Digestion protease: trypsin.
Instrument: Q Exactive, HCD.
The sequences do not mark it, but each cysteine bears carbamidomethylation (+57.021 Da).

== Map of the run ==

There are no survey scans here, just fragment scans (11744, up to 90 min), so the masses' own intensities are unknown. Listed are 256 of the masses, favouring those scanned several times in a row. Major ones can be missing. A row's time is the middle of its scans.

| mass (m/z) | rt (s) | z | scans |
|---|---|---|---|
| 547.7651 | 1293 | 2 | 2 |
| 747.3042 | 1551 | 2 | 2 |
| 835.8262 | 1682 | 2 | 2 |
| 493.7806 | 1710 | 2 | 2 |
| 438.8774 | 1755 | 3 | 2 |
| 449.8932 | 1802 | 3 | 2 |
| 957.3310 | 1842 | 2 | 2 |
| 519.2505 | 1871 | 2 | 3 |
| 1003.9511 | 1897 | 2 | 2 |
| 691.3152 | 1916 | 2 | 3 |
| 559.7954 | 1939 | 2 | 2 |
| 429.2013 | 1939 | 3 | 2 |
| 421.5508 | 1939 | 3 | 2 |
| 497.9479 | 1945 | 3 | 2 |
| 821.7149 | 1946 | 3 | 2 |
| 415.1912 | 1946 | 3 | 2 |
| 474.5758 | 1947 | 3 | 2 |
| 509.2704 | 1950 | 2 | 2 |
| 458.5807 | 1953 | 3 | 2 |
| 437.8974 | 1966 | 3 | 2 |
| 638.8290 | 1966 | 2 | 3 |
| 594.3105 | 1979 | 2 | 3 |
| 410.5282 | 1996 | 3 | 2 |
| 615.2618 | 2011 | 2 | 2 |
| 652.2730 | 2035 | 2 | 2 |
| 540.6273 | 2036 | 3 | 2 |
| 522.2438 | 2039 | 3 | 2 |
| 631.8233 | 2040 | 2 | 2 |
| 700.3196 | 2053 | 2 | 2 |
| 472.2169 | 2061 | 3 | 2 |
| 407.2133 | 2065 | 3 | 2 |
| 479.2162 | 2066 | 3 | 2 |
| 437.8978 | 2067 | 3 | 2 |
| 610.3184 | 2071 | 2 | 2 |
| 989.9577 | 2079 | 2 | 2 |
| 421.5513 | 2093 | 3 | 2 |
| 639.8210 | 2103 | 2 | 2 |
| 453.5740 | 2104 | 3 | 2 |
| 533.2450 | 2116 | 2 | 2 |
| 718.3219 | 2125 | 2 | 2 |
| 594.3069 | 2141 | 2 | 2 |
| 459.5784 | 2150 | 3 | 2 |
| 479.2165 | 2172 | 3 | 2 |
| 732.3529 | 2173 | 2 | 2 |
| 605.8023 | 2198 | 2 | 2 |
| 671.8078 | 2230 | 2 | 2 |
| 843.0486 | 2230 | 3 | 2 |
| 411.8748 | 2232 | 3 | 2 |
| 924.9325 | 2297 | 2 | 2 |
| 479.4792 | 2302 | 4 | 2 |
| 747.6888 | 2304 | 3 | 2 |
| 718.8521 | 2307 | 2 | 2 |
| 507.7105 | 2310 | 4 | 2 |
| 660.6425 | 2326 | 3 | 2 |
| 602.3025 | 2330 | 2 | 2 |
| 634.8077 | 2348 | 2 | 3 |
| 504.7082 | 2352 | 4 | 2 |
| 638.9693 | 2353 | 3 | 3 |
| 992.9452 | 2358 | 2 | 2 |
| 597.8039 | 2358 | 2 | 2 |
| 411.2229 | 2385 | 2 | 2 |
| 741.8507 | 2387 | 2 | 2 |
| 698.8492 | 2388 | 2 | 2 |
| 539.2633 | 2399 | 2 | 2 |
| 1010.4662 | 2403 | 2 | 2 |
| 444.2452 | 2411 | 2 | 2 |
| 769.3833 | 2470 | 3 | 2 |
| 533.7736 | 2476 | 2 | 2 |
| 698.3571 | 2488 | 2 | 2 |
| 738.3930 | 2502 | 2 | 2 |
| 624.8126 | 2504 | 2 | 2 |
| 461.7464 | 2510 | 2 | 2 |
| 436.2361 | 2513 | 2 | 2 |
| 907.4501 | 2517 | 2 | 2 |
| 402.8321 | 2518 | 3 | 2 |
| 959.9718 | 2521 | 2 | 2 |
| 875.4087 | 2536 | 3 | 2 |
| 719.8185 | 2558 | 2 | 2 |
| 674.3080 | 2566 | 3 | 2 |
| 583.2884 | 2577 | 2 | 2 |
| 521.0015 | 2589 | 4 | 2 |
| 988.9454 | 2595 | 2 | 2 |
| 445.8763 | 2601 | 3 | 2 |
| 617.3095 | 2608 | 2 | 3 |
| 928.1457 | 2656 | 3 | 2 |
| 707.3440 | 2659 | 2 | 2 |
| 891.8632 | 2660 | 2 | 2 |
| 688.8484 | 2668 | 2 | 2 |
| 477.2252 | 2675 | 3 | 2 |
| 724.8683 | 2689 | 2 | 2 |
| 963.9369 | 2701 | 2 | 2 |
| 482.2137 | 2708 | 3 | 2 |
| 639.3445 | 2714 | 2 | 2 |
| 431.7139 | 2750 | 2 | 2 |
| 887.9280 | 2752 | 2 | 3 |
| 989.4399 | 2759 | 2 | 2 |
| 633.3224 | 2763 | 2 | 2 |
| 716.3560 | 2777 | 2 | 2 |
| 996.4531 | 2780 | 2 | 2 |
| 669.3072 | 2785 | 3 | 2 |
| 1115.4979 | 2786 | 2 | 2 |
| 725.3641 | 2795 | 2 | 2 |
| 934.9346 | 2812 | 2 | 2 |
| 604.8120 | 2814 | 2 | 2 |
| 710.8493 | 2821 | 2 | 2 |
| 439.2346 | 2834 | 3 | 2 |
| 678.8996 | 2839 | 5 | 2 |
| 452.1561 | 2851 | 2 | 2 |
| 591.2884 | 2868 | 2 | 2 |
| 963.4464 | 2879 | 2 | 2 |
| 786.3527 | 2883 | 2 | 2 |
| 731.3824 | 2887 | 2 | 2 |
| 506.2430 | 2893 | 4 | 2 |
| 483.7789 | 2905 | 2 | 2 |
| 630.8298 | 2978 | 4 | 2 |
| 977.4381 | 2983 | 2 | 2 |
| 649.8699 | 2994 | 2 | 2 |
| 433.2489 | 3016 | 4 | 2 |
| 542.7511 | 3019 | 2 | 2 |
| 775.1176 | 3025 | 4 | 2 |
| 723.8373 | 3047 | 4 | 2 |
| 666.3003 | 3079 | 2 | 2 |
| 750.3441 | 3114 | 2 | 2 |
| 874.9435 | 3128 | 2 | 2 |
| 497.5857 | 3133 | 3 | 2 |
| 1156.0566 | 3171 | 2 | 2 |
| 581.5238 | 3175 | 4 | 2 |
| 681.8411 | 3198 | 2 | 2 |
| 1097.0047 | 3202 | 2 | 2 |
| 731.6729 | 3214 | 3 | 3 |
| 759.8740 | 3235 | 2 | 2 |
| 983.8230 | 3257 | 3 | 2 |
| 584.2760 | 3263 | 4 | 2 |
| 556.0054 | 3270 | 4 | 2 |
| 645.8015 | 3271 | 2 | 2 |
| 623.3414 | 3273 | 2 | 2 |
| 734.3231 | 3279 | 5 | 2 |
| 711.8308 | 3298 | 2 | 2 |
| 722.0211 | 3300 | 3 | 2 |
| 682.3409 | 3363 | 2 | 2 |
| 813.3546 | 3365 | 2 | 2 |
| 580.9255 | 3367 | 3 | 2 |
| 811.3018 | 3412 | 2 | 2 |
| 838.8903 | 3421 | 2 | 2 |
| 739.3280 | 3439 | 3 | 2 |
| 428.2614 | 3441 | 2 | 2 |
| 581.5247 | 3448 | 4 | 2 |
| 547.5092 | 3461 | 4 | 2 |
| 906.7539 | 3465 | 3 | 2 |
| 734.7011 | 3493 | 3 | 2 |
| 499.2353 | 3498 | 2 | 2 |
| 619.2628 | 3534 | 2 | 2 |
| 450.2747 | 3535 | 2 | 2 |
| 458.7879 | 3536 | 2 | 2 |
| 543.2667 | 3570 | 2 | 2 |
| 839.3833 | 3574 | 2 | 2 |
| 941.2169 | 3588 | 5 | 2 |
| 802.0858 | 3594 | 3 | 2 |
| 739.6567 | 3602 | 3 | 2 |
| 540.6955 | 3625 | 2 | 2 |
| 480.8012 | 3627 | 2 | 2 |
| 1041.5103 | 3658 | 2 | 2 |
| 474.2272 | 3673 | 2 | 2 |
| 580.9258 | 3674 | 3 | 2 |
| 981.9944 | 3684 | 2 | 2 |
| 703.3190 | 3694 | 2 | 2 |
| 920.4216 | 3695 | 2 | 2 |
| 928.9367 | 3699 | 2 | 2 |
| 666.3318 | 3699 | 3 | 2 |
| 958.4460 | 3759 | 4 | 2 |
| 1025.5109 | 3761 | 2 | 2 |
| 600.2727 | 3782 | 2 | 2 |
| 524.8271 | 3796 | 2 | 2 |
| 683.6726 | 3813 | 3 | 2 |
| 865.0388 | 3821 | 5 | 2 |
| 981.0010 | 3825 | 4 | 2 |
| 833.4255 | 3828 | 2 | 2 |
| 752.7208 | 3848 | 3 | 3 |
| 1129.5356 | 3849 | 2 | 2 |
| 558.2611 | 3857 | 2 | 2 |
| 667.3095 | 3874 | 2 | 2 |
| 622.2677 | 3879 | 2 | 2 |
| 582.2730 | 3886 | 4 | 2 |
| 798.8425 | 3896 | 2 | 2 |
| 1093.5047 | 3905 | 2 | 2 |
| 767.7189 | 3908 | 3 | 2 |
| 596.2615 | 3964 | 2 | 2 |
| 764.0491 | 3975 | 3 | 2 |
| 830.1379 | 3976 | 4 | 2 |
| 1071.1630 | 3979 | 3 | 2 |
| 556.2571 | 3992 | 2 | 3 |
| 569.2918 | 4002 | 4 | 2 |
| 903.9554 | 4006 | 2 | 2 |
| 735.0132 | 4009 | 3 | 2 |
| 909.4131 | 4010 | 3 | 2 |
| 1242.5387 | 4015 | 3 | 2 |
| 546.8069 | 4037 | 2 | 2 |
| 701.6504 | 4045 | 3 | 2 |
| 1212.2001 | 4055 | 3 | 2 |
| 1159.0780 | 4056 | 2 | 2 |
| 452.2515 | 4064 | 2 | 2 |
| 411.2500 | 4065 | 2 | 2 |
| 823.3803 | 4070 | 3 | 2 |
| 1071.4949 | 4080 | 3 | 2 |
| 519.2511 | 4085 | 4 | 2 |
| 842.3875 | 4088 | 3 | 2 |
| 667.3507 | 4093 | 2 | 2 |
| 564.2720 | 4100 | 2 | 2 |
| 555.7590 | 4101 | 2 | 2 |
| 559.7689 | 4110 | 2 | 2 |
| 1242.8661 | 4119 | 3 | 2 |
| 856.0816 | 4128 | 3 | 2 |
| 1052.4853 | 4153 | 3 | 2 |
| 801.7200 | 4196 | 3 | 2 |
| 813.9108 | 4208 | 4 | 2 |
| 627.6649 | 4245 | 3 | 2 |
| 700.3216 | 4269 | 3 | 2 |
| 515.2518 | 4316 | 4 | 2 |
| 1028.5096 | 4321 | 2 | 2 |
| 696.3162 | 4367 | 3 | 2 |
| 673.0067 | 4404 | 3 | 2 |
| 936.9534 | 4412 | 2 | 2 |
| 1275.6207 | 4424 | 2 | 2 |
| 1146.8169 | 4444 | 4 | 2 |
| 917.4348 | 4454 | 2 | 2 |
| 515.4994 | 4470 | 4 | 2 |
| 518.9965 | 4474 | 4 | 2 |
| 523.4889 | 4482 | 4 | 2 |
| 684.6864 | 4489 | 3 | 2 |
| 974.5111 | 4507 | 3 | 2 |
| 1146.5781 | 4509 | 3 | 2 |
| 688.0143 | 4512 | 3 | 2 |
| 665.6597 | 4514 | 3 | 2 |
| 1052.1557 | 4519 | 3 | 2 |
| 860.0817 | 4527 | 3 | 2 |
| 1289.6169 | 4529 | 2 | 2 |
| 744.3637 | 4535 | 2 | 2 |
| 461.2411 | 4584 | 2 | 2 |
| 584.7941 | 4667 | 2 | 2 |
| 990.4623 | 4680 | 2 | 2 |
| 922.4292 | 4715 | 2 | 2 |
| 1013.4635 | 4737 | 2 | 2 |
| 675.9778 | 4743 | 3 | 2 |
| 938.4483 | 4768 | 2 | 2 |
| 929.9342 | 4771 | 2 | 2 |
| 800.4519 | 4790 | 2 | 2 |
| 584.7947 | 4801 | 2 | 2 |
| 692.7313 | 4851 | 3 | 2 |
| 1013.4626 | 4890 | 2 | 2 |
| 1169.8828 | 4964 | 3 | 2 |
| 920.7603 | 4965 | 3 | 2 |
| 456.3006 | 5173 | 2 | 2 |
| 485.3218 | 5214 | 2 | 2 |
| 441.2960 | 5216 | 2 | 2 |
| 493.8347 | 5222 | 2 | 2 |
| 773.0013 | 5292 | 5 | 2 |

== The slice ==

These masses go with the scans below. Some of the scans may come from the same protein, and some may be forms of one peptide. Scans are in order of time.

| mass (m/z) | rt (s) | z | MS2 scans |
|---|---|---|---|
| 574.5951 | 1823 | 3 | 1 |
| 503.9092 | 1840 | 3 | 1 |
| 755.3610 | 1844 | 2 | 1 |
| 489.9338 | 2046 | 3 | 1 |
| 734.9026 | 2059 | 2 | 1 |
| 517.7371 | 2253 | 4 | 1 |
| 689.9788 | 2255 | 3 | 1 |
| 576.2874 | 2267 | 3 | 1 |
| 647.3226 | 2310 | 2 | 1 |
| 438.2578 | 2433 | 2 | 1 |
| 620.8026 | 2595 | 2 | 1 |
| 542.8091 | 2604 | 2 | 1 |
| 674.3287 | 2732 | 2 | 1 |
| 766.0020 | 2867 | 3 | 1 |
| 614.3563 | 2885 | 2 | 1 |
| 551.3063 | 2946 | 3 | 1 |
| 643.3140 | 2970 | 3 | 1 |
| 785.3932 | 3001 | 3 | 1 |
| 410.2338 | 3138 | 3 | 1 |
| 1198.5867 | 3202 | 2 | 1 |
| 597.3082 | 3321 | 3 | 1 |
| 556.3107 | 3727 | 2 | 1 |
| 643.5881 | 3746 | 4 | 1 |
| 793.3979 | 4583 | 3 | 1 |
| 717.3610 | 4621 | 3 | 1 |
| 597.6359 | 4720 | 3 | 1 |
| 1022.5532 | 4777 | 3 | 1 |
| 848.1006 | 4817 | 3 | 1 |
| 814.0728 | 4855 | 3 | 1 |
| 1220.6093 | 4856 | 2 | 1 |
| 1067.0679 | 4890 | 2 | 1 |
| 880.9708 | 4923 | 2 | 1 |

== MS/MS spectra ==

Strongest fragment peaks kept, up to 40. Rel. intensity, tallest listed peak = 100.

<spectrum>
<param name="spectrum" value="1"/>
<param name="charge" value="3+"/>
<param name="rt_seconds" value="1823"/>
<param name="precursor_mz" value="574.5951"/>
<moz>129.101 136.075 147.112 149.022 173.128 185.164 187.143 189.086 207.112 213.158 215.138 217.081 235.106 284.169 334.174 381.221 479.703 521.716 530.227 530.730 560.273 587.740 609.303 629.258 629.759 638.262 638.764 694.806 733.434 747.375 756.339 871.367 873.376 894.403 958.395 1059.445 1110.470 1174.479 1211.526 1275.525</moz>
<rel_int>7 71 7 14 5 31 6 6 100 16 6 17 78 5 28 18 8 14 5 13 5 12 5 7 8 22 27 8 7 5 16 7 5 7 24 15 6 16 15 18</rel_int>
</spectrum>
Ion assignments: 147.112 (y1), 284.169 (y2), 381.221 (y3), 609.303 (y5), 756.339 (y6), 871.367 (y7), 958.395 (y8), 479.703 (y8^2+), 1059.445 (y9), 530.227 (y9^2+), 1174.479 (y10), 587.740 (y10^2+), 1275.525 (y11), 638.262 (y11^2+), 694.806 (y12^2+), 235.106 (b2), 334.174 (b3), 129.101 (y1-H2O), 894.403 (y8-CH4SO), 521.716 (y9-NH3^2+), 1110.470 (y10-CH4SO), 1211.526 (y11-CH4SO), 629.258 (y11-H2O^2+), 207.112 (a2), 185.164 (VI-CO internal), 187.143 (IT-CO internal), 189.086 (TS internal), 213.158 (VI internal), 215.138 (IT internal), 217.081 (TD internal), 136.075 (imm. Y), 629.759 (y11-H2O^2+ isotope), 638.764 (y11^2+ isotope)
Rank 1: AYVITDTSDM[Oxidation]NNPHK
Confidence: 0.99

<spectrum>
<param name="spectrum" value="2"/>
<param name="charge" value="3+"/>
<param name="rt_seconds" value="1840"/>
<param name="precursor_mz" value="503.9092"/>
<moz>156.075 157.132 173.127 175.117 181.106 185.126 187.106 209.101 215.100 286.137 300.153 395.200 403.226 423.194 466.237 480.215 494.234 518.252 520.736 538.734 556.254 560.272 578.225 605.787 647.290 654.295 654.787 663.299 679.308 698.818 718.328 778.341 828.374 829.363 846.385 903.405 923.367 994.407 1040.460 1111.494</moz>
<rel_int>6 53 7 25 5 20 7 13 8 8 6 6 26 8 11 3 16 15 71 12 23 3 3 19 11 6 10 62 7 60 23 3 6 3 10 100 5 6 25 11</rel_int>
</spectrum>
Ion assignments: 175.117 (y1), 403.226 (y3), 518.252 (y4), 647.290 (y5), 718.328 (y6), 846.385 (y7), 903.405 (y8), 1040.460 (y9), 520.736 (y9^2+), 1111.494 (y10), 556.254 (y10^2+), 605.787 (y11^2+), 663.299 (y12^2+), 698.818 (y13^2+), 185.126 (b2), 300.153 (b3), 828.374 (y7-H2O), 829.363 (y7-NH3), 654.295 (y12-H2O^2+), 654.787 (y12-NH3^2+), 157.132 (a2), 181.106 (AH-CO internal), 187.106 (DV-CO internal), 209.101 (AH internal), 215.100 (DV internal), 286.137 (ADV internal), 423.194 (DVAH internal)
Rank 1: LADVAHGQAEDIDR
Confidence: 0.90

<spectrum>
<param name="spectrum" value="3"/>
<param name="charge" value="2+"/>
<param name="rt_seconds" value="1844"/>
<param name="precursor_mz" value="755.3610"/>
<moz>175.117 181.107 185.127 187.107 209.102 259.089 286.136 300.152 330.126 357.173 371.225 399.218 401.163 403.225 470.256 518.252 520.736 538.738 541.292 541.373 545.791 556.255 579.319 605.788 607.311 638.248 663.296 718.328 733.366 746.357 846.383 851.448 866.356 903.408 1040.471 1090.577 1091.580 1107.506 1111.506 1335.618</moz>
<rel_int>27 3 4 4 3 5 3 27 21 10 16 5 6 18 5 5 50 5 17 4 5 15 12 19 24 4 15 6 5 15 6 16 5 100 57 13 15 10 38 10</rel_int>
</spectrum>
The same neutral mass as scan 2, in a different charge state and at about the same time. Recurring here: that scan's y7, y8, y9, y9^2+, y10, y10^2+, y11^2+ and y12^2+.
Ion assignments: 175.117 (y1), 403.225 (y3), 518.252 (y4), 718.328 (y6), 846.383 (y7), 903.408 (y8), 1040.471 (y9), 520.736 (y9^2+), 1111.506 (y10), 556.255 (y10^2+), 605.788 (y11^2+), 663.296 (y12^2+), 185.127 (b2), 300.152 (b3), 399.218 (b4), 470.256 (b5), 607.311 (b6), 1107.506 (b11), 1335.618 (b13), 371.225 (a4), 579.319 (a6), 746.357 (p-H2O^2+), 181.107 (AH-CO internal), 209.102 (AH internal), 286.136 (ADV internal), 357.173 (ADVA internal)
Rank 1: LADVAHGQAEDIDR
Confidence: 0.90

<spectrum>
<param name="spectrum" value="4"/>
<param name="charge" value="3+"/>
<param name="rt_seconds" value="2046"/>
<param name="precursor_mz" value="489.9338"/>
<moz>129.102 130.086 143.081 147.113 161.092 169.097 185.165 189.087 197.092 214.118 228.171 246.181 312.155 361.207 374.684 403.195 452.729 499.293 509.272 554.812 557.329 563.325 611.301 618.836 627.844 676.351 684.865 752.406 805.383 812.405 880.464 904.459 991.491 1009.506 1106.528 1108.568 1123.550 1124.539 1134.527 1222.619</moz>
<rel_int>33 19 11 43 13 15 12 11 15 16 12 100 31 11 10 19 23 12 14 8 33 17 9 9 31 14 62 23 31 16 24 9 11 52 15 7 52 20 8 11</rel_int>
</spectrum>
Ion assignments: 147.113 (y1), 246.181 (y2), 361.207 (y3), 557.329 (y5), 499.293 (y9^2+), 563.325 (y10^2+), 627.844 (y11^2+), 684.865 (y12^2+), 214.118 (b2), 1222.619 (b11), 129.102 (y1-H2O), 130.086 (y1-NH3), 228.171 (y2-H2O), 554.812 (y10-NH3^2+), 618.836 (y11-H2O^2+), 676.351 (y12-NH3^2+), 197.092 (b2-NH3), 991.491 (b9-NH3), 312.155 (PVD internal)
Rank 1: VNEQGNRIPVDVK
Confidence: 0.99

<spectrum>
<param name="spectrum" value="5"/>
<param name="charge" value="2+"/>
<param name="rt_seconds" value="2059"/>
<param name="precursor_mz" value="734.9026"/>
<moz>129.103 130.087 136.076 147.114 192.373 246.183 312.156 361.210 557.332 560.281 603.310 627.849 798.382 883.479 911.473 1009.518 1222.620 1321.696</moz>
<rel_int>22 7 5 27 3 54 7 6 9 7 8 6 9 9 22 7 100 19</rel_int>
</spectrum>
Ion assignments: 147.114 (y1), 246.183 (y2), 361.210 (y3), 557.332 (y5), 627.849 (y11^2+), 798.382 (b7), 911.473 (b8), 1222.620 (b11), 1321.696 (b12), 129.103 (y1-H2O), 130.087 (y1-NH3), 883.479 (a8), 312.156 (PVD internal)
Rank 1: VNEQGNRIPVDVK with an M+1 precursor
Confidence: 0.99

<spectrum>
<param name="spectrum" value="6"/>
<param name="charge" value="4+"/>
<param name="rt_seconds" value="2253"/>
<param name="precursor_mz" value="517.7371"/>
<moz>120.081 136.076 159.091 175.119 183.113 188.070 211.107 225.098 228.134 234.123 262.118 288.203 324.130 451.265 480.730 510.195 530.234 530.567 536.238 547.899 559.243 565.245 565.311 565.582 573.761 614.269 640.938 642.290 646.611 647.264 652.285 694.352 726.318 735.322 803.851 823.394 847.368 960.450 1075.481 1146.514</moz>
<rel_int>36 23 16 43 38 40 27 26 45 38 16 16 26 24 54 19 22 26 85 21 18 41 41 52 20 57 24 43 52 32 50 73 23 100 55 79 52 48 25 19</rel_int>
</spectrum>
Ion assignments: 175.119 (y1), 288.203 (y2), 451.265 (y3), 565.311 (y4), 694.352 (y5), 823.394 (y6), 960.450 (y7), 480.730 (y7^2+), 1075.481 (y8), 1146.514 (y9), 573.761 (y9^2+), 642.290 (y10^2+), 735.322 (y12^2+), 803.851 (y13^2+), 536.238 (y13^3+), 847.368 (y14^2+), 565.245 (y14^3+), 614.269 (y15^3+), 652.285 (y16^3+), 228.134 (b2), 726.318 (y12-H2O^2+), 211.107 (b2-NH3), 225.098 (SH internal), 234.123 (NF-CO internal), 262.118 (NF internal), 324.130 (HGE internal), 510.195 (HEEN internal), 120.081 (imm. F), 136.076 (imm. Y), 565.582 (y14^3+ isotope)
Rank 1: LNFSHGEHADHEENYIR
Confidence: 0.99

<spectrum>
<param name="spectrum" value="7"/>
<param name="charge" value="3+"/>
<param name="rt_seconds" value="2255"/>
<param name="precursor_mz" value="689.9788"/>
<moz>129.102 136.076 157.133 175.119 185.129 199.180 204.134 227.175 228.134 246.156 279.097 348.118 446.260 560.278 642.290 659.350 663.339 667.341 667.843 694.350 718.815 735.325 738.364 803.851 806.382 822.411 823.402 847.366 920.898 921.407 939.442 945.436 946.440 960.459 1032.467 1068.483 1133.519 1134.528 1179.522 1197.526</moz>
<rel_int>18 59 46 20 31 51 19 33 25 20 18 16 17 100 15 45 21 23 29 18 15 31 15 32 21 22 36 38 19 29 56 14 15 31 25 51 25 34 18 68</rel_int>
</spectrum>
Same neutral mass as scan 6, at another charge and at about the same time. Shared peaks include that scan's b2, y1, y5, y7, y10^2+, y12^2+, y13^2+ and y14^2+.
Ion assignments: 175.119 (y1), 694.350 (y5), 960.459 (y7), 642.290 (y10^2+), 735.325 (y12^2+), 803.851 (y13^2+), 847.366 (y14^2+), 920.898 (y15^2+), 228.134 (b2), 136.076 (imm. Y), 921.407 (y15^2+ isotope)
Rank 1: LNFSHGEHADHEENYIR
Confidence: 0.99

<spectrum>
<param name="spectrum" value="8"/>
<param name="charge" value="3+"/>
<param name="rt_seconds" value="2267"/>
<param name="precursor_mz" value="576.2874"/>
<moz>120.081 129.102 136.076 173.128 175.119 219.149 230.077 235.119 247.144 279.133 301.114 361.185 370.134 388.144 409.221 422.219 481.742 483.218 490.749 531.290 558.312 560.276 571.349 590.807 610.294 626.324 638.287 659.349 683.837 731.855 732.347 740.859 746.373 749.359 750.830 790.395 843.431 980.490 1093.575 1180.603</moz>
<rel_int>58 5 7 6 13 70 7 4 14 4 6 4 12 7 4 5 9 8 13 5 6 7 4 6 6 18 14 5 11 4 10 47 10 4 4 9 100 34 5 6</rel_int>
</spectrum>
Ion assignments: 175.119 (y1), 531.290 (y5), 659.349 (y6), 746.373 (y7), 843.431 (y8), 422.219 (y8^2+), 980.490 (y9), 490.749 (y9^2+), 1093.575 (y10), 1180.603 (y11), 590.807 (y11^2+), 626.324 (y12^2+), 740.859 (y14^2+), 790.395 (y15^2+), 247.144 (b2), 361.185 (b3), 683.837 (b13^2+), 481.742 (y9-H2O^2+), 731.855 (y14-H2O^2+), 732.347 (y14-NH3^2+), 219.149 (a2), 230.077 (ND internal), 235.119 (HP internal), 301.114 (NDA internal), 388.144 (NDAS internal), 409.221 (ASIH internal), 120.081 (imm. F)
Rank 1: FVNDASIHPSQGIADR
Confidence: 0.99

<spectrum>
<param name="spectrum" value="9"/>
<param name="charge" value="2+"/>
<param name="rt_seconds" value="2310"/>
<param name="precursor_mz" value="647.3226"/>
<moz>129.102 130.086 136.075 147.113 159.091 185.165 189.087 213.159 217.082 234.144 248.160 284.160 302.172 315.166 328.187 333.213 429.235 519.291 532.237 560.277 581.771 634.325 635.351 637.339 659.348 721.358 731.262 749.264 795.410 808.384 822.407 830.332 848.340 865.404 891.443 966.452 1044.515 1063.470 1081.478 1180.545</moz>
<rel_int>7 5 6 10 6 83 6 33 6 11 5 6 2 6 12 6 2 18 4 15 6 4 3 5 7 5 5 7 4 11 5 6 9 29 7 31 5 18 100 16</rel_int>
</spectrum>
Ion assignments: 147.113 (y1), 234.144 (y2), 333.213 (y3), 519.291 (y4), 634.325 (y5), 721.358 (y6), 808.384 (y7), 865.404 (y8), 966.452 (y9), 1081.478 (y10), 1180.545 (y11), 213.159 (b2), 328.187 (b3), 429.235 (b4), 129.102 (y1-H2O), 130.086 (y1-NH3), 1063.470 (y10-H2O), 532.237 (y10-H2O^2+), 581.771 (y11-H2O^2+), 185.165 (a2), 189.087 (DT-CO internal), 217.082 (DT internal), 159.091 (imm. W)
Rank 1: IVDTGSSDWVSK
Confidence: 0.99

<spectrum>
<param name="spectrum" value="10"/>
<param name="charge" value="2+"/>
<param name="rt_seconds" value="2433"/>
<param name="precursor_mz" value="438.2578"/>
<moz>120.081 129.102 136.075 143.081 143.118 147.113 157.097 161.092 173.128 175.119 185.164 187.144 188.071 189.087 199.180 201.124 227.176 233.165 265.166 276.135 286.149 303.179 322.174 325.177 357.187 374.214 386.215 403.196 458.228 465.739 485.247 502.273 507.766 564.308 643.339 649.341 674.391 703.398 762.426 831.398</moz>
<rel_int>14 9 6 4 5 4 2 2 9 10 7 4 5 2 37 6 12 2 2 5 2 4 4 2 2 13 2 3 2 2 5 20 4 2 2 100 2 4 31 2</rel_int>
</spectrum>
Ion assignments: 175.119 (y1), 303.179 (y2), 374.214 (y3), 502.273 (y4), 649.341 (y5), 325.177 (y5^2+), 762.426 (y6), 227.176 (b2), 286.149 (y2-NH3), 357.187 (y3-NH3), 485.247 (y4-NH3), 199.180 (a2), 276.135 (FQ internal), 120.081 (imm. F)
Rank 1: ILFQAQR
Confidence: 0.99

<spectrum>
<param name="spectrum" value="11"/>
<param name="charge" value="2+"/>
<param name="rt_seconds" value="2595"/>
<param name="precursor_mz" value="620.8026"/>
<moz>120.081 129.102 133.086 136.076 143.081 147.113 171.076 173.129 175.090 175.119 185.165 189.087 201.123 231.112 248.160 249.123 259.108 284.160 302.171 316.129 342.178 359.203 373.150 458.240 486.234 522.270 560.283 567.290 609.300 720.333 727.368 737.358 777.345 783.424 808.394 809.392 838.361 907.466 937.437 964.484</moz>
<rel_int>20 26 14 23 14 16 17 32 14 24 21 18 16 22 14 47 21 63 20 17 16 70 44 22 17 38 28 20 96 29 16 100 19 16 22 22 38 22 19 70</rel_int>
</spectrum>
Ion assignments: 175.119 (y1), 359.203 (y3), 522.270 (y4), 609.300 (y5), 737.358 (y6), 907.466 (y8), 964.484 (y9), 342.178 (y3-NH3), 720.333 (y6-NH3), 259.108 (b2-H2O), 316.129 (b3-H2O), 373.150 (b4-H2O), 486.234 (b5-H2O), 249.123 (a2), 120.081 (imm. F), 136.076 (imm. Y)
Rank 1: EFGGLQSYPSR
Confidence: 0.99

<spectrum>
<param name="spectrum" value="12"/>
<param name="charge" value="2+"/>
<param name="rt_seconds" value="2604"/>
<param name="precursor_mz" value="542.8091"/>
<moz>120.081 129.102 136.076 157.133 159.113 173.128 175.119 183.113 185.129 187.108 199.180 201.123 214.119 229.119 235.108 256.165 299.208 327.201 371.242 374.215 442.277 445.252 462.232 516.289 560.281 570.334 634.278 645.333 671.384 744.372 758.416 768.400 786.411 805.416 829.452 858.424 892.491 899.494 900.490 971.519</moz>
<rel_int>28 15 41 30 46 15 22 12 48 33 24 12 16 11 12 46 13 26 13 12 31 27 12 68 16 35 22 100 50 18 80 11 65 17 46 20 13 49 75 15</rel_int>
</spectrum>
Ion assignments: 175.119 (y1), 374.215 (y4), 445.252 (y5), 516.289 (y6), 645.333 (y7), 758.416 (y8), 829.452 (y9), 900.490 (y10), 971.519 (y11), 185.129 (b2), 256.165 (b3), 327.201 (b4), 892.491 (b11-H2O), 157.133 (a2), 299.208 (a4), 214.119 (AAA internal)
Rank 1: LAAALEAAAAGR
Confidence: 0.99

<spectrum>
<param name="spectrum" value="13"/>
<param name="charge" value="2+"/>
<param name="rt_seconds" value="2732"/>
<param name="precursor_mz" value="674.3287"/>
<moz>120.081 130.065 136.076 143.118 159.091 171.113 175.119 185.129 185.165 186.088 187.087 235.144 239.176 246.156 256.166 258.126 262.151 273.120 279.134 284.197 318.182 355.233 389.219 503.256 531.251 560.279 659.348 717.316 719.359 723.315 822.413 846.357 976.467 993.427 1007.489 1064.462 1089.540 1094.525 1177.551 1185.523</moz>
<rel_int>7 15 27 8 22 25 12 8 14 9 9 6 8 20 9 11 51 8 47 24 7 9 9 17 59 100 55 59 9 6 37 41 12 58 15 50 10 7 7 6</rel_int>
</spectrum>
Ion assignments: 175.119 (y1), 262.151 (y2), 531.251 (y5), 717.316 (y7), 846.357 (y8), 993.427 (y9), 1064.462 (y10), 1177.551 (y11), 171.113 (b2), 284.197 (b3), 355.233 (b4), 143.118 (a2), 185.129 (AI internal), 256.166 (AIA internal), 120.081 (imm. F)
Rank 1: VAIAFEGEPGDSR
Confidence: 0.99

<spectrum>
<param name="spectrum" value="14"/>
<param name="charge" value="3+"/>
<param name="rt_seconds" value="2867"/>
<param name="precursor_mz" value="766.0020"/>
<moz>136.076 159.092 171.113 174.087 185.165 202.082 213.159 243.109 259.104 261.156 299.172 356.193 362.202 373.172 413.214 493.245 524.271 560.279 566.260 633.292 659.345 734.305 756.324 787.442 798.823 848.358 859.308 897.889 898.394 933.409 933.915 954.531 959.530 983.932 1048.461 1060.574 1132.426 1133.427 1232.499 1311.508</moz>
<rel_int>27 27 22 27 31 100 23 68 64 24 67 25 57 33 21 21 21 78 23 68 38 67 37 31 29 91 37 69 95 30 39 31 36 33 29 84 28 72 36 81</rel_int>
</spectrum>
Ion assignments: 261.156 (y3), 362.202 (y4), 493.245 (y5), 1311.508 (y12), 734.305 (y14^2+), 798.823 (y15^2+), 848.358 (y16^2+), 897.889 (y17^2+), 933.409 (y18^2+), 983.932 (y19^2+), 202.082 (b2), 259.104 (b3), 756.324 (b16^2+), 174.087 (a2), 171.113 (AV internal), 136.076 (imm. Y), 898.394 (y17^2+ isotope), 933.915 (y18^2+ isotope)
Rank 1: NSGATAVVEGVGDHGCEYMTGGK
Confidence: 0.99
Likely interfering peptide: VSADVTTAGQALVSGR, charge 2, m/z 766.41; its peaks: 373.172 (b4), 787.442 (y8), 959.530 (y10), 1060.574 (y11)

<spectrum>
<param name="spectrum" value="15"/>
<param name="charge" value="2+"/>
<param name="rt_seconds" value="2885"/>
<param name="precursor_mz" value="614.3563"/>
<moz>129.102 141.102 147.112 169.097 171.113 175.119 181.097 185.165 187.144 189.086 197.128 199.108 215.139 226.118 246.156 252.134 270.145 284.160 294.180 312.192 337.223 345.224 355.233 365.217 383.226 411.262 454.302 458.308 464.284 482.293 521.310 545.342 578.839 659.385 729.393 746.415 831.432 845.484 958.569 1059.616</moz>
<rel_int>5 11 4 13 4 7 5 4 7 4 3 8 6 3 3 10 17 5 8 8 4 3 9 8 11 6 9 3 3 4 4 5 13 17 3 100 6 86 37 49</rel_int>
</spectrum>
Ion assignments: 175.119 (y1), 246.156 (y2), 345.224 (y3), 458.308 (y4), 545.342 (y5), 659.385 (y6), 746.415 (y7), 845.484 (y8), 958.569 (y9), 1059.616 (y10), 578.839 (y11^2+), 169.097 (b2), 270.145 (b3), 383.226 (b4), 482.293 (b5), 729.393 (y7-NH3), 521.310 (y10-H2O^2+), 252.134 (b3-H2O), 365.217 (b4-H2O), 464.284 (b5-H2O), 141.102 (a2), 355.233 (a4), 454.302 (a5), 171.113 (VA internal), 181.097 (PT-H2O internal), 187.144 (TL-CO internal), 197.128 (TL-H2O internal), 199.108 (PT internal), 215.139 (TL internal), 294.180 (PTL-H2O internal), 312.192 (PTL internal), 411.262 (PTLV internal)
Rank 1: APTLVSNSLVAR
Confidence: 0.99

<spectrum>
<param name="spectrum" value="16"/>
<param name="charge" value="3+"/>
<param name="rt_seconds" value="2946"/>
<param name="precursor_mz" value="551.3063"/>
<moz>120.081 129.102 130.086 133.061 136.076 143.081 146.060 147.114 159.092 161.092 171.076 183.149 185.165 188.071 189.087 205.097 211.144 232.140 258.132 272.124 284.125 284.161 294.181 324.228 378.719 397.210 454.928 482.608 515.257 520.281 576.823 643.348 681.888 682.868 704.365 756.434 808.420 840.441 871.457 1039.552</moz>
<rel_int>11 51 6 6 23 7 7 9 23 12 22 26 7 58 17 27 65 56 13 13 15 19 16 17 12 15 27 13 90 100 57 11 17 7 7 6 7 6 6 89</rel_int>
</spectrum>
Ion assignments: 232.140 (y2), 515.257 (y5), 258.132 (y5^2+), 643.348 (y6), 756.434 (y7), 378.719 (y7^2+), 871.457 (y8), 1039.552 (y10), 520.281 (y10^2+), 576.823 (y11^2+), 681.888 (y13^2+), 454.928 (y13^3+), 189.087 (b2), 171.076 (b2-H2O), 272.124 (b3-H2O), 161.092 (a2), 183.149 (PI-CO internal), 211.144 (PI internal), 284.125 (PAD internal), 324.228 (PII internal), 397.210 (IPAD internal)
Rank 1: TSTPIIPADLKPADGR
Confidence: 0.99

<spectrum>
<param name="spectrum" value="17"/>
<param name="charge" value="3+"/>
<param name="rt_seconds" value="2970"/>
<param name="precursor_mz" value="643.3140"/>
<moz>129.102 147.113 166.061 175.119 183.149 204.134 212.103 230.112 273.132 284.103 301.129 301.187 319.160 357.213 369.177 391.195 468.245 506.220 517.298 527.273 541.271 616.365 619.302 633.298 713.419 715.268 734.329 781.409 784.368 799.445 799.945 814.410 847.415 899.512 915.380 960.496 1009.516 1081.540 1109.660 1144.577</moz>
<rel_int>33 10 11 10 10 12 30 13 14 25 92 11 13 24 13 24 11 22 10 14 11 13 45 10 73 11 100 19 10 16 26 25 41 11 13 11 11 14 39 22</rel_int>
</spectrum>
Ion assignments: 175.119 (y1), 391.195 (y3), 506.220 (y4), 619.302 (y5), 734.329 (y6), 847.415 (y7), 960.496 (y8), 1144.577 (y10), 814.410 (y14^2+), 301.129 (b2), 784.368 (b6), 1081.540 (b9), 541.271 (b9^2+), 319.160 (b5-H2O^2+), 273.132 (a2)
Rank 1: YHPKEEPSLIDIDSER
Confidence: 0.90
Likely interfering peptide: GTAVTDSGKPISVPVGDVVK, charge 3, m/z 642.69; its peaks: 147.113 (y1), 230.112 (b3), 517.298 (y5), 616.365 (y6), 713.419 (y7), 1109.660 (y11)

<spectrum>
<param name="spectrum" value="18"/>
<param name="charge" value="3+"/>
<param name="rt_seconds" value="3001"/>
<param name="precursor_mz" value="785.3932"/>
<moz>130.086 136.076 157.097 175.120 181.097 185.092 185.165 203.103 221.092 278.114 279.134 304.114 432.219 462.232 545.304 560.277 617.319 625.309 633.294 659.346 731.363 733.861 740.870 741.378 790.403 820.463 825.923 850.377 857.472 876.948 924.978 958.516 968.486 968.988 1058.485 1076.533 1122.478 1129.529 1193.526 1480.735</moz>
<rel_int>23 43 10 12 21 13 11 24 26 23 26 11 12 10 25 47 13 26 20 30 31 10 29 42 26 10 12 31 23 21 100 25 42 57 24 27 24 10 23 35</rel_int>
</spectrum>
Ion assignments: 175.120 (y1), 432.219 (y3), 545.304 (y4), 820.463 (y6), 1480.735 (y14), 740.870 (y14^2+), 790.403 (y15^2+), 825.923 (y16^2+), 924.978 (y18^2+), 968.486 (y19^2+), 1076.533 (y21^2+), 203.103 (b2), 185.092 (b2-H2O), 304.114 (SES internal), 741.378 (y14^2+ isotope), 968.988 (y19^2+ isotope)
Rank 1: TTSESPTAVGSGTAATDKFLQER
Confidence: 0.90

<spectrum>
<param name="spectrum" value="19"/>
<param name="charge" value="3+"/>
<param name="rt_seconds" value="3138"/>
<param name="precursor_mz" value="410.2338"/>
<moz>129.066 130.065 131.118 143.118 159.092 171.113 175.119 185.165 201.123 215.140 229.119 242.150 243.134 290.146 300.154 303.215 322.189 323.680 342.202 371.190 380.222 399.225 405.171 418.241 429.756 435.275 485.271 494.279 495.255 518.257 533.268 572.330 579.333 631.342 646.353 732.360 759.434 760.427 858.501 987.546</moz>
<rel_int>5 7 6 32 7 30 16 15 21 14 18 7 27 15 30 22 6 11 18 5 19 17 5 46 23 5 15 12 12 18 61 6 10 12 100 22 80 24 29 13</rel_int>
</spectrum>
Ion assignments: 303.215 (y2), 418.241 (y3), 533.268 (y4), 646.353 (y5), 323.680 (y5^2+), 759.434 (y6), 380.222 (y6^2+), 858.501 (y7), 429.756 (y7^2+), 987.546 (y8), 494.279 (y8^2+), 579.333 (y10^2+), 129.066 (b2), 242.150 (b3), 371.190 (b4), 485.271 (y8-H2O^2+), 143.118 (GL-CO internal), 171.113 (GL internal), 201.123 (EV-CO internal), 215.140 (LE-CO internal), 229.119 (EV internal), 243.134 (LE internal), 300.154 (GLE internal), 342.202 (LEV internal), 399.225 (GLEV internal)
Rank 1: AGLEVILDDRK
Confidence: 0.99

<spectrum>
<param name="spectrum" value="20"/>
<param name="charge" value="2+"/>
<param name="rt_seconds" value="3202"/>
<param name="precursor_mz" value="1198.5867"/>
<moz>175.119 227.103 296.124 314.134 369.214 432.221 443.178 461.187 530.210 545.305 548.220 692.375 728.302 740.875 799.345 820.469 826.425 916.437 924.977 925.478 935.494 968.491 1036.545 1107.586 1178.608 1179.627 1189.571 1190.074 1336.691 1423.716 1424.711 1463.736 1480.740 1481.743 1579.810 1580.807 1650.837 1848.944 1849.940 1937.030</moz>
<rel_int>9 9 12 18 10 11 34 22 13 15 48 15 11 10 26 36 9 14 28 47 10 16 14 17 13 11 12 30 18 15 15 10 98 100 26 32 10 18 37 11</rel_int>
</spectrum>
Against scan 18, this peptide measures about 42.00 Da heavier. Shared peaks include that scan's y1, y3, y4, y6, y14, y14^2+, y18^2+ and y19^2+.
Ion assignments: 175.119 (y1), 432.221 (y3), 545.305 (y4), 692.375 (y5), 820.469 (y6), 935.494 (y7), 1036.545 (y8), 1107.586 (y9), 1178.608 (y10), 1336.691 (y12), 1423.716 (y13), 1480.740 (y14), 740.875 (y14^2+), 1579.810 (y15), 1650.837 (y16), 1848.944 (y18), 924.977 (y18^2+), 968.491 (y19^2+), 461.187 (b4), 548.220 (b5), 916.437 (b9), 227.103 (b2-H2O), 314.134 (b3-H2O), 443.178 (b4-H2O), 530.210 (b5-H2O), 728.302 (b7-H2O), 799.345 (b8-H2O), 1189.571 (p-H2O^2+), 1190.074 (p-NH3^2+), 369.214 (PTAV internal), 925.478 (y18^2+ isotope), 1424.711 (y13 isotope), 1481.743 (y14 isotope), 1580.807 (y15 isotope), 1849.940 (y18 isotope)
Rank 1: [Acetyl]-TTSESPTAVGSGTAATDKFLQER
Confidence: 0.99

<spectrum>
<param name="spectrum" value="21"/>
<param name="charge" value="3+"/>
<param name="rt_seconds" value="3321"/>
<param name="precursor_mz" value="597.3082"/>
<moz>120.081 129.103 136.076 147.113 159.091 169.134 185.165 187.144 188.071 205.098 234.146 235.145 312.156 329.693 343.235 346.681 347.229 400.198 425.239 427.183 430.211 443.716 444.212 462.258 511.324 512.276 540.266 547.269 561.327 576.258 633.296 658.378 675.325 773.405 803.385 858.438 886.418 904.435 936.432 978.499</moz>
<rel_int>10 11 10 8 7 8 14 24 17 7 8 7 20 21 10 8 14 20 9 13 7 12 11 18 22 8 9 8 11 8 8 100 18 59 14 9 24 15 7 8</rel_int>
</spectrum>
Ion assignments: 147.113 (y1), 234.146 (y2), 347.229 (y3), 462.258 (y4), 561.327 (y5), 658.378 (y6), 329.693 (y6^2+), 773.405 (y7), 400.198 (b3), 547.269 (b4), 675.325 (b5), 803.385 (b6), 904.435 (b7), 129.103 (y1-H2O), 886.418 (b7-H2O), 443.716 (b7-H2O^2+), 444.212 (b7-NH3^2+), 235.145 (a2), 312.156 (DPV internal), 425.239 (IDPV internal), 427.183 (DPVD internal), 512.276 (PVDLS internal), 576.258 (YHFQ internal), 120.081 (imm. F), 136.076 (imm. Y)
Rank 1: VYHFQQTIDPVDLSK
Confidence: 0.99

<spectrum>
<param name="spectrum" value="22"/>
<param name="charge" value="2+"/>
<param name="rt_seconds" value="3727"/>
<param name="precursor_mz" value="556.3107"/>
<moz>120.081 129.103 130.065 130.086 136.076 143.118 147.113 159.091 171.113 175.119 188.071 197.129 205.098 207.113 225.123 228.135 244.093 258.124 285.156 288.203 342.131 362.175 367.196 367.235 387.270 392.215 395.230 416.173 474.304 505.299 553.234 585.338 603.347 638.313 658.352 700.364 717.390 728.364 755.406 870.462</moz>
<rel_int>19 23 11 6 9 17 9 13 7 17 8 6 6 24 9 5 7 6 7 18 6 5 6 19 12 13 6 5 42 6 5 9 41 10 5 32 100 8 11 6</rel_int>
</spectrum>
Ion assignments: 175.119 (y1), 288.203 (y2), 387.270 (y3), 474.304 (y4), 603.347 (y5), 717.390 (y6), 225.123 (b2), 395.230 (b4), 638.313 (b6), 585.338 (y5-H2O), 700.364 (y6-NH3), 870.462 (y8-NH3), 207.113 (b2-H2O), 197.129 (a2), 367.235 (a4), 143.118 (LG-CO internal), 171.113 (LG internal), 228.135 (LN internal), 244.093 (NE internal), 285.156 (GLN internal)
Rank 1: [Gln->pyro-Glu]-QLGLNESVLR
Confidence: 0.99
Likely interfering peptide: HMFHVAWVDPEDPYKGYK, charge 4, m/z 555.52; its peaks: 147.113 (y1), 367.196 (y3), 416.173 (b3), 553.234 (b4), 658.352 (y5), 755.406 (y6)

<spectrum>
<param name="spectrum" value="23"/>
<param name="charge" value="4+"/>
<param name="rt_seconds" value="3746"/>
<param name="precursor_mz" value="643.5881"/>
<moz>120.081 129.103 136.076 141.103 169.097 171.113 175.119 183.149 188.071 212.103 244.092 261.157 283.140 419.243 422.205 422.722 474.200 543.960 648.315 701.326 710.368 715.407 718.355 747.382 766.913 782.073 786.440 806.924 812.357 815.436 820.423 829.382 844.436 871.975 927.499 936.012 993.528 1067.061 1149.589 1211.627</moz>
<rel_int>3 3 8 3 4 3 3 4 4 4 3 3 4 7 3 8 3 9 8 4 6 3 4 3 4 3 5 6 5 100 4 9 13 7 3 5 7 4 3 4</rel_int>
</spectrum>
Ion assignments: 175.119 (y1), 419.243 (y3), 648.315 (y5), 747.382 (y6), 844.436 (y7), 422.722 (y7^2+), 1149.589 (y10), 710.368 (y12^2+), 766.913 (y13^2+), 815.436 (y14^2+), 543.960 (y14^3+), 871.975 (y15^2+), 936.012 (y16^2+), 993.528 (y17^2+), 1067.061 (y18^2+), 782.073 (y20^3+), 171.113 (b2), 701.326 (b7), 829.382 (b8), 806.924 (y14-NH3^2+), 927.499 (y16-NH3^2+), 422.205 (b5-NH3), 812.357 (b8-NH3), 820.423 (b15-NH3^2+), 141.103 (AP-CO internal), 169.097 (AP internal), 212.103 (PN internal), 244.092 (DQ internal), 474.200 (PNFD internal), 120.081 (imm. F)
Rank 1: LGGPNFDQIPINRPHAPVNDMLR
Confidence: 0.99

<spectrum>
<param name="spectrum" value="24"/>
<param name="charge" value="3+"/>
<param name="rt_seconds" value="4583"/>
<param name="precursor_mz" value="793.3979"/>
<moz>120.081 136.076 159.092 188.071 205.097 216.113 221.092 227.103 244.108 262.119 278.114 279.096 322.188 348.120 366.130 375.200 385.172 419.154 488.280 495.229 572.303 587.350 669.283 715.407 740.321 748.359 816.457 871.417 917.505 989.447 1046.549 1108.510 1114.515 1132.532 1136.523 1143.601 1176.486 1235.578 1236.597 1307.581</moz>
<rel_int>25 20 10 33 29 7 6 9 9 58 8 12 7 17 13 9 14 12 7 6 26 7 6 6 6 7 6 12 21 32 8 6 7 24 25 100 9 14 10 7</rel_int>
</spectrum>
Ion assignments: 375.200 (y3), 488.280 (y4), 587.350 (y5), 715.407 (y6), 816.457 (y7), 917.505 (y8), 1046.549 (y9), 1143.601 (y10), 572.303 (y10^2+), 322.188 (b3), 989.447 (b9), 495.229 (b9^2+), 1136.523 (b10), 1235.578 (b11), 205.097 (FG internal), 227.103 (PE internal), 262.119 (NF internal), 120.081 (imm. F)
Rank 1: IAHFSNFGDFVPETTQVLAER
Confidence: 0.99

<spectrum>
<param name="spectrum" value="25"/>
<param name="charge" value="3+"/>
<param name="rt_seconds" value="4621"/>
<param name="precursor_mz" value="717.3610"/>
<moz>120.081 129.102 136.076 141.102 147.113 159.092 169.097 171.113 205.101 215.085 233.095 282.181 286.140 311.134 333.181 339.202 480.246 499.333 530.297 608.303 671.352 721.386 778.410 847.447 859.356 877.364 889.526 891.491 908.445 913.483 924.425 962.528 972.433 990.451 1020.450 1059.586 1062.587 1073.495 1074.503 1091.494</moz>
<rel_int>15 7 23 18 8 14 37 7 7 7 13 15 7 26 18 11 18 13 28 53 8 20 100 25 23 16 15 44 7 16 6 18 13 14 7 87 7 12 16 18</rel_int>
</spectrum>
Ion assignments: 147.113 (y1), 333.181 (y3), 480.246 (y4), 608.303 (y6), 721.386 (y7), 778.410 (y8), 891.491 (y9), 962.528 (y10), 1059.586 (y11), 530.297 (y11^2+), 233.095 (b2), 877.364 (b8), 990.451 (b9), 1091.494 (b10), 129.102 (y1-H2O), 215.085 (b2-H2O), 859.356 (b8-H2O), 972.433 (b9-H2O), 1073.495 (b10-H2O), 205.101 (a2), 141.102 (PA-CO internal), 169.097 (PA internal), 171.113 (LG internal), 282.181 (PAL internal), 339.202 (PALG internal), 120.081 (imm. F)
Rank 1: MTLEDGTELTPALGIGAFADK
Confidence: 0.99

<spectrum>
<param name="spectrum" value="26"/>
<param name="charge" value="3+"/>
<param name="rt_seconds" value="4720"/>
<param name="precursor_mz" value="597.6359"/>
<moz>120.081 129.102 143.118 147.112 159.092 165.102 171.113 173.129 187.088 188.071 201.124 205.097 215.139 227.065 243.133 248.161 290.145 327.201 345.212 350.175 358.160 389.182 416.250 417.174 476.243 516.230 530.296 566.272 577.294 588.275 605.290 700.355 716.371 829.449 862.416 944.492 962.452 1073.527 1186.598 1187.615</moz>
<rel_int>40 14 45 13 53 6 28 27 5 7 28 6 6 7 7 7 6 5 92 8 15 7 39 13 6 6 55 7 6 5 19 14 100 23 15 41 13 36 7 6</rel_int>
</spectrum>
Ion assignments: 147.112 (y1), 248.161 (y2), 345.212 (y3), 416.250 (y4), 530.296 (y5), 716.371 (y6), 829.449 (y7), 944.492 (y8), 1073.527 (y9), 1186.598 (y10), 171.113 (b2), 605.290 (b6), 962.452 (b9), 129.102 (y1-H2O), 327.201 (y3-H2O), 350.175 (y6-NH3^2+), 700.355 (b7-H2O), 143.118 (a2), 577.294 (a6), 205.097 (GF internal), 215.139 (LE-CO internal), 243.133 (LE internal), 358.160 (LED internal), 120.081 (imm. F), 159.092 (imm. W)
Rank 1: AVETGFLEDLWNAPTK
Confidence: 0.99

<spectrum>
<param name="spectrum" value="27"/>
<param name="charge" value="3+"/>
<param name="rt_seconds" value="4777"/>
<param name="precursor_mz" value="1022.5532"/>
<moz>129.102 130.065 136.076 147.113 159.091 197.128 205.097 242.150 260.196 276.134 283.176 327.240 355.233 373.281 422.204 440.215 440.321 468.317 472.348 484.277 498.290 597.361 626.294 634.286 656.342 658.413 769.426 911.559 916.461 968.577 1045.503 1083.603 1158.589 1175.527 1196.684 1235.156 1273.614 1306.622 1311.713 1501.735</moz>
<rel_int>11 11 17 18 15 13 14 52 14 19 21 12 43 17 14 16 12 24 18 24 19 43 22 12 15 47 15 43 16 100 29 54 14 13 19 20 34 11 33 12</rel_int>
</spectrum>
Ion assignments: 147.113 (y1), 260.196 (y2), 373.281 (y3), 472.348 (y4), 658.413 (y6), 911.559 (y9), 968.577 (y10), 1083.603 (y11), 1196.684 (y12), 1311.713 (y13), 1235.156 (y23^2+), 242.150 (b3), 355.233 (b4), 468.317 (b5), 597.361 (b6), 129.102 (y1-H2O), 327.240 (a4), 440.321 (a5), 283.176 (PGK internal), 440.215 (PGVGE internal), 634.286 (PFEIM[Oxidation] internal), 656.342 (PGKPFE internal)
Rank 1: AAVLLEPGKPFEIM[Oxidation]ELDLDGPGVGEVLIK
Confidence: 0.98

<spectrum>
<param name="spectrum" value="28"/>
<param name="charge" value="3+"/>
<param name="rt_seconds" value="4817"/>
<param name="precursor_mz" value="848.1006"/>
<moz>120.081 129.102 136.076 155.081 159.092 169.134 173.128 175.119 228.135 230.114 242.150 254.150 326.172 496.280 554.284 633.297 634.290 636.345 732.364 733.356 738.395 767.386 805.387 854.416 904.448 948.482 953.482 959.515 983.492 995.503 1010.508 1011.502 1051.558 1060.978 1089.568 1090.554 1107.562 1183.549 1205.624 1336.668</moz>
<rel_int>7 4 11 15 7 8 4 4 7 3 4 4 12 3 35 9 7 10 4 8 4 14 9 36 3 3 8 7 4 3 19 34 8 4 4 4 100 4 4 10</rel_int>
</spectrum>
Ion assignments: 175.119 (y1), 636.345 (y5), 767.386 (y6), 854.416 (y7), 953.482 (y8), 1010.508 (y9), 1107.562 (y10), 554.284 (y10^2+), 242.150 (b3), 1011.502 (b9), 1336.668 (b12), 155.081 (PG internal), 254.150 (VPG internal), 326.172 (PVE internal), 120.081 (imm. F), 136.076 (imm. Y)
Rank 1: AGLFLAM[Oxidation]QYPVEVPGVSMSNFLR
Confidence: 0.90

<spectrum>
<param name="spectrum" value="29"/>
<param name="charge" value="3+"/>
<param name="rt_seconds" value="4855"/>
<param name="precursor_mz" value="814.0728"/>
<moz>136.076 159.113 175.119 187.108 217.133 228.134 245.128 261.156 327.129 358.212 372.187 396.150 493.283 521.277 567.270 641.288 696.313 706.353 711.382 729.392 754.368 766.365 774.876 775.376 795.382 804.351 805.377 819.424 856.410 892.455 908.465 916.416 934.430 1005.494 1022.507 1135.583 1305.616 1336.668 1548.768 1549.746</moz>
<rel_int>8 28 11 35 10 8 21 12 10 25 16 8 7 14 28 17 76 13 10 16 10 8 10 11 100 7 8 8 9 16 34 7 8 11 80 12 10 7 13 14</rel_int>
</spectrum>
Ion assignments: 175.119 (y1), 567.270 (y4), 696.313 (y5), 795.382 (y6), 908.465 (y7), 1022.507 (y8), 1135.583 (y9), 1336.668 (y11), 774.876 (y13^2+), 856.410 (y14^2+), 187.108 (b2), 372.187 (b4), 729.392 (b7), 892.455 (b8), 1305.616 (b12), 766.365 (y13-NH3^2+), 711.382 (b7-H2O), 159.113 (a2), 217.133 (PF-CO internal), 228.134 (LN internal), 245.128 (PF internal), 327.129 (PDN internal), 358.212 (PFL internal), 521.277 (PFLY internal), 641.288 (PDNSLN internal), 136.076 (imm. Y), 775.376 (y13^2+ isotope)
Rank 1: SVGQPFLYPDNSLNLVENFMR
Confidence: 0.99

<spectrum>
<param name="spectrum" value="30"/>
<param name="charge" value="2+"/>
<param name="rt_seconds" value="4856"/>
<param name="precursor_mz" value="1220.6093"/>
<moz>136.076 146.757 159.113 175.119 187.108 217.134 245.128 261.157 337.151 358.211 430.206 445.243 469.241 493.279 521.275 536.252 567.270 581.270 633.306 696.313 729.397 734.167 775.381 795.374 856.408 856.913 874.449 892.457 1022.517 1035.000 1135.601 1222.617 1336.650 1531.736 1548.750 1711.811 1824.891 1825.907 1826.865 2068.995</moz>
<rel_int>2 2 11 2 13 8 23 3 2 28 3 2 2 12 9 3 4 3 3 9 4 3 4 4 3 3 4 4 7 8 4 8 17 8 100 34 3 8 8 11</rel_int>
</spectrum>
Same neutral mass as scan 29, at another charge and at about the same time. Recurring here: scan 29's y1, y4, y5, y6, y8, y9, y11 and y14^2+.
Ion assignments: 175.119 (y1), 567.270 (y4), 696.313 (y5), 795.374 (y6), 1022.517 (y8), 1135.601 (y9), 1222.617 (y10), 1336.650 (y11), 1548.750 (y13), 1711.811 (y14), 856.408 (y14^2+), 1824.891 (y15), 2068.995 (y17), 1035.000 (y17^2+), 187.108 (b2), 469.241 (b5), 729.397 (b7), 892.457 (b8), 1531.736 (y13-NH3), 874.449 (b8-H2O), 159.113 (a2), 217.134 (PF-CO internal), 245.128 (PF internal), 358.211 (PFL internal), 430.206 (GQPF internal), 521.275 (PFLY internal), 136.076 (imm. Y), 856.913 (y14^2+ isotope)
Rank 1: SVGQPFLYPDNSLNLVENFMR
Confidence: 0.90

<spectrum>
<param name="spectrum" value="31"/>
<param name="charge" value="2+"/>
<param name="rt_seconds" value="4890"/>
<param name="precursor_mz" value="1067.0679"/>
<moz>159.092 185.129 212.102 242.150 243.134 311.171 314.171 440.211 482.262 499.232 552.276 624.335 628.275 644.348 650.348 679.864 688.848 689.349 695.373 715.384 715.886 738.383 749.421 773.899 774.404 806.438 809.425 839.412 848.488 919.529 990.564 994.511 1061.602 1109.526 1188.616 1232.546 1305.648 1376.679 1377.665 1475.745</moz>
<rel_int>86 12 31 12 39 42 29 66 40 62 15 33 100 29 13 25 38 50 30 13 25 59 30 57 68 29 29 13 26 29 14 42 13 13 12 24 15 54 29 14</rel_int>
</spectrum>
Ion assignments: 499.232 (b5), 628.275 (b6), 1109.526 (b11), 1305.648 (b13), 1376.679 (b14), 1475.745 (b15), 185.129 (y2-H2O), 314.171 (y3-H2O), 242.150 (AVA internal), 311.171 (PNV internal), 440.211 (PNVE internal), 482.262 (PIGVD internal), 650.348 (PNVEPI internal)
Rank 1: GMPNVEPIGVDPVAVAAALELA
Confidence: 0.90

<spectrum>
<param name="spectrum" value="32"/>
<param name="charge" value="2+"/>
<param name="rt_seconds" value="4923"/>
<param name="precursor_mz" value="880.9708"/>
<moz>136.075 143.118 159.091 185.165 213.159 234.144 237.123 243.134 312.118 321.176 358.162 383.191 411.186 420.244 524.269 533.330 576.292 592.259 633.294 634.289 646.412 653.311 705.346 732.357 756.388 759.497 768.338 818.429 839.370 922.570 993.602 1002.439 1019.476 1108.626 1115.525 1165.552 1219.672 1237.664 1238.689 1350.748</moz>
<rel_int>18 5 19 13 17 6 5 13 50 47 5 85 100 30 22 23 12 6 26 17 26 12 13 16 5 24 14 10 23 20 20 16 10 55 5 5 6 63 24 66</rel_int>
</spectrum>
Ion assignments: 234.144 (y2), 321.176 (y3), 420.244 (y4), 533.330 (y5), 646.412 (y6), 759.497 (y7), 993.602 (y9), 1108.626 (y10), 1237.664 (y11), 1350.748 (y12), 312.118 (b3), 411.186 (b4), 524.269 (b5), 653.311 (b6), 768.338 (b7), 839.370 (b8), 1002.439 (b9), 1115.525 (b10), 383.191 (a4), 185.165 (VL-CO internal), 213.159 (VL internal), 243.134 (LE internal), 358.162 (LED internal), 136.075 (imm. Y)
Rank 1: [Gln->pyro-Glu]-QEAVLEDAYILLVSSK
Confidence: 0.99

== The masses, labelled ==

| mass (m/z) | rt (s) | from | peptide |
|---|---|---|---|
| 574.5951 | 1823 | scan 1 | AYVITDTSDM[Oxidation]NNPHK |
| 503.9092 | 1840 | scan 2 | LADVAHGQAEDIDR |
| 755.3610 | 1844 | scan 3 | LADVAHGQAEDIDR |
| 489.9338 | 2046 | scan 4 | VNEQGNRIPVDVK |
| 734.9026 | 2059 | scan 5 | VNEQGNRIPVDVK with an M+1 precursor |
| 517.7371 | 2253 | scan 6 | LNFSHGEHADHEENYIR |
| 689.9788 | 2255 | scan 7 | LNFSHGEHADHEENYIR |
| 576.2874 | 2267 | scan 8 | FVNDASIHPSQGIADR |
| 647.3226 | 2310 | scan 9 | IVDTGSSDWVSK |
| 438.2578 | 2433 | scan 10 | ILFQAQR |
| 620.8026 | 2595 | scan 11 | EFGGLQSYPSR |
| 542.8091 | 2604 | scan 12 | LAAALEAAAAGR |
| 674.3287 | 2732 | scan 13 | VAIAFEGEPGDSR |
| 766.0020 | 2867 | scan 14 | NSGATAVVEGVGDHGCEYMTGGK |
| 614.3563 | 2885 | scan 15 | APTLVSNSLVAR |
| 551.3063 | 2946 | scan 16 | TSTPIIPADLKPADGR |
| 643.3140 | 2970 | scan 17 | YHPKEEPSLIDIDSER |
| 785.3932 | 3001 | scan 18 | TTSESPTAVGSGTAATDKFLQER |
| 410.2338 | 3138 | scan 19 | AGLEVILDDRK |
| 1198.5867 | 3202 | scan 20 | [Acetyl]-TTSESPTAVGSGTAATDKFLQER |
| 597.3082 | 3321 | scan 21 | VYHFQQTIDPVDLSK |
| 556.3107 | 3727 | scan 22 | [Gln->pyro-Glu]-QLGLNESVLR |
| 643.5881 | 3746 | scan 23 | LGGPNFDQIPINRPHAPVNDMLR |
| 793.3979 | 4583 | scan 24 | IAHFSNFGDFVPETTQVLAER |
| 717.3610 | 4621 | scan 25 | MTLEDGTELTPALGIGAFADK |
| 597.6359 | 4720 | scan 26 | AVETGFLEDLWNAPTK |
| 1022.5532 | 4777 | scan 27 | AAVLLEPGKPFEIM[Oxidation]ELDLDGPGVGEVLIK |
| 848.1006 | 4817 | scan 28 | AGLFLAM[Oxidation]QYPVEVPGVSMSNFLR |
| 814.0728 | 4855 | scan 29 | SVGQPFLYPDNSLNLVENFMR |
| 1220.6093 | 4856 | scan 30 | SVGQPFLYPDNSLNLVENFMR |
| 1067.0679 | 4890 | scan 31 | GMPNVEPIGVDPVAVAAALELA |
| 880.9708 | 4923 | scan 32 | [Gln->pyro-Glu]-QEAVLEDAYILLVSSK |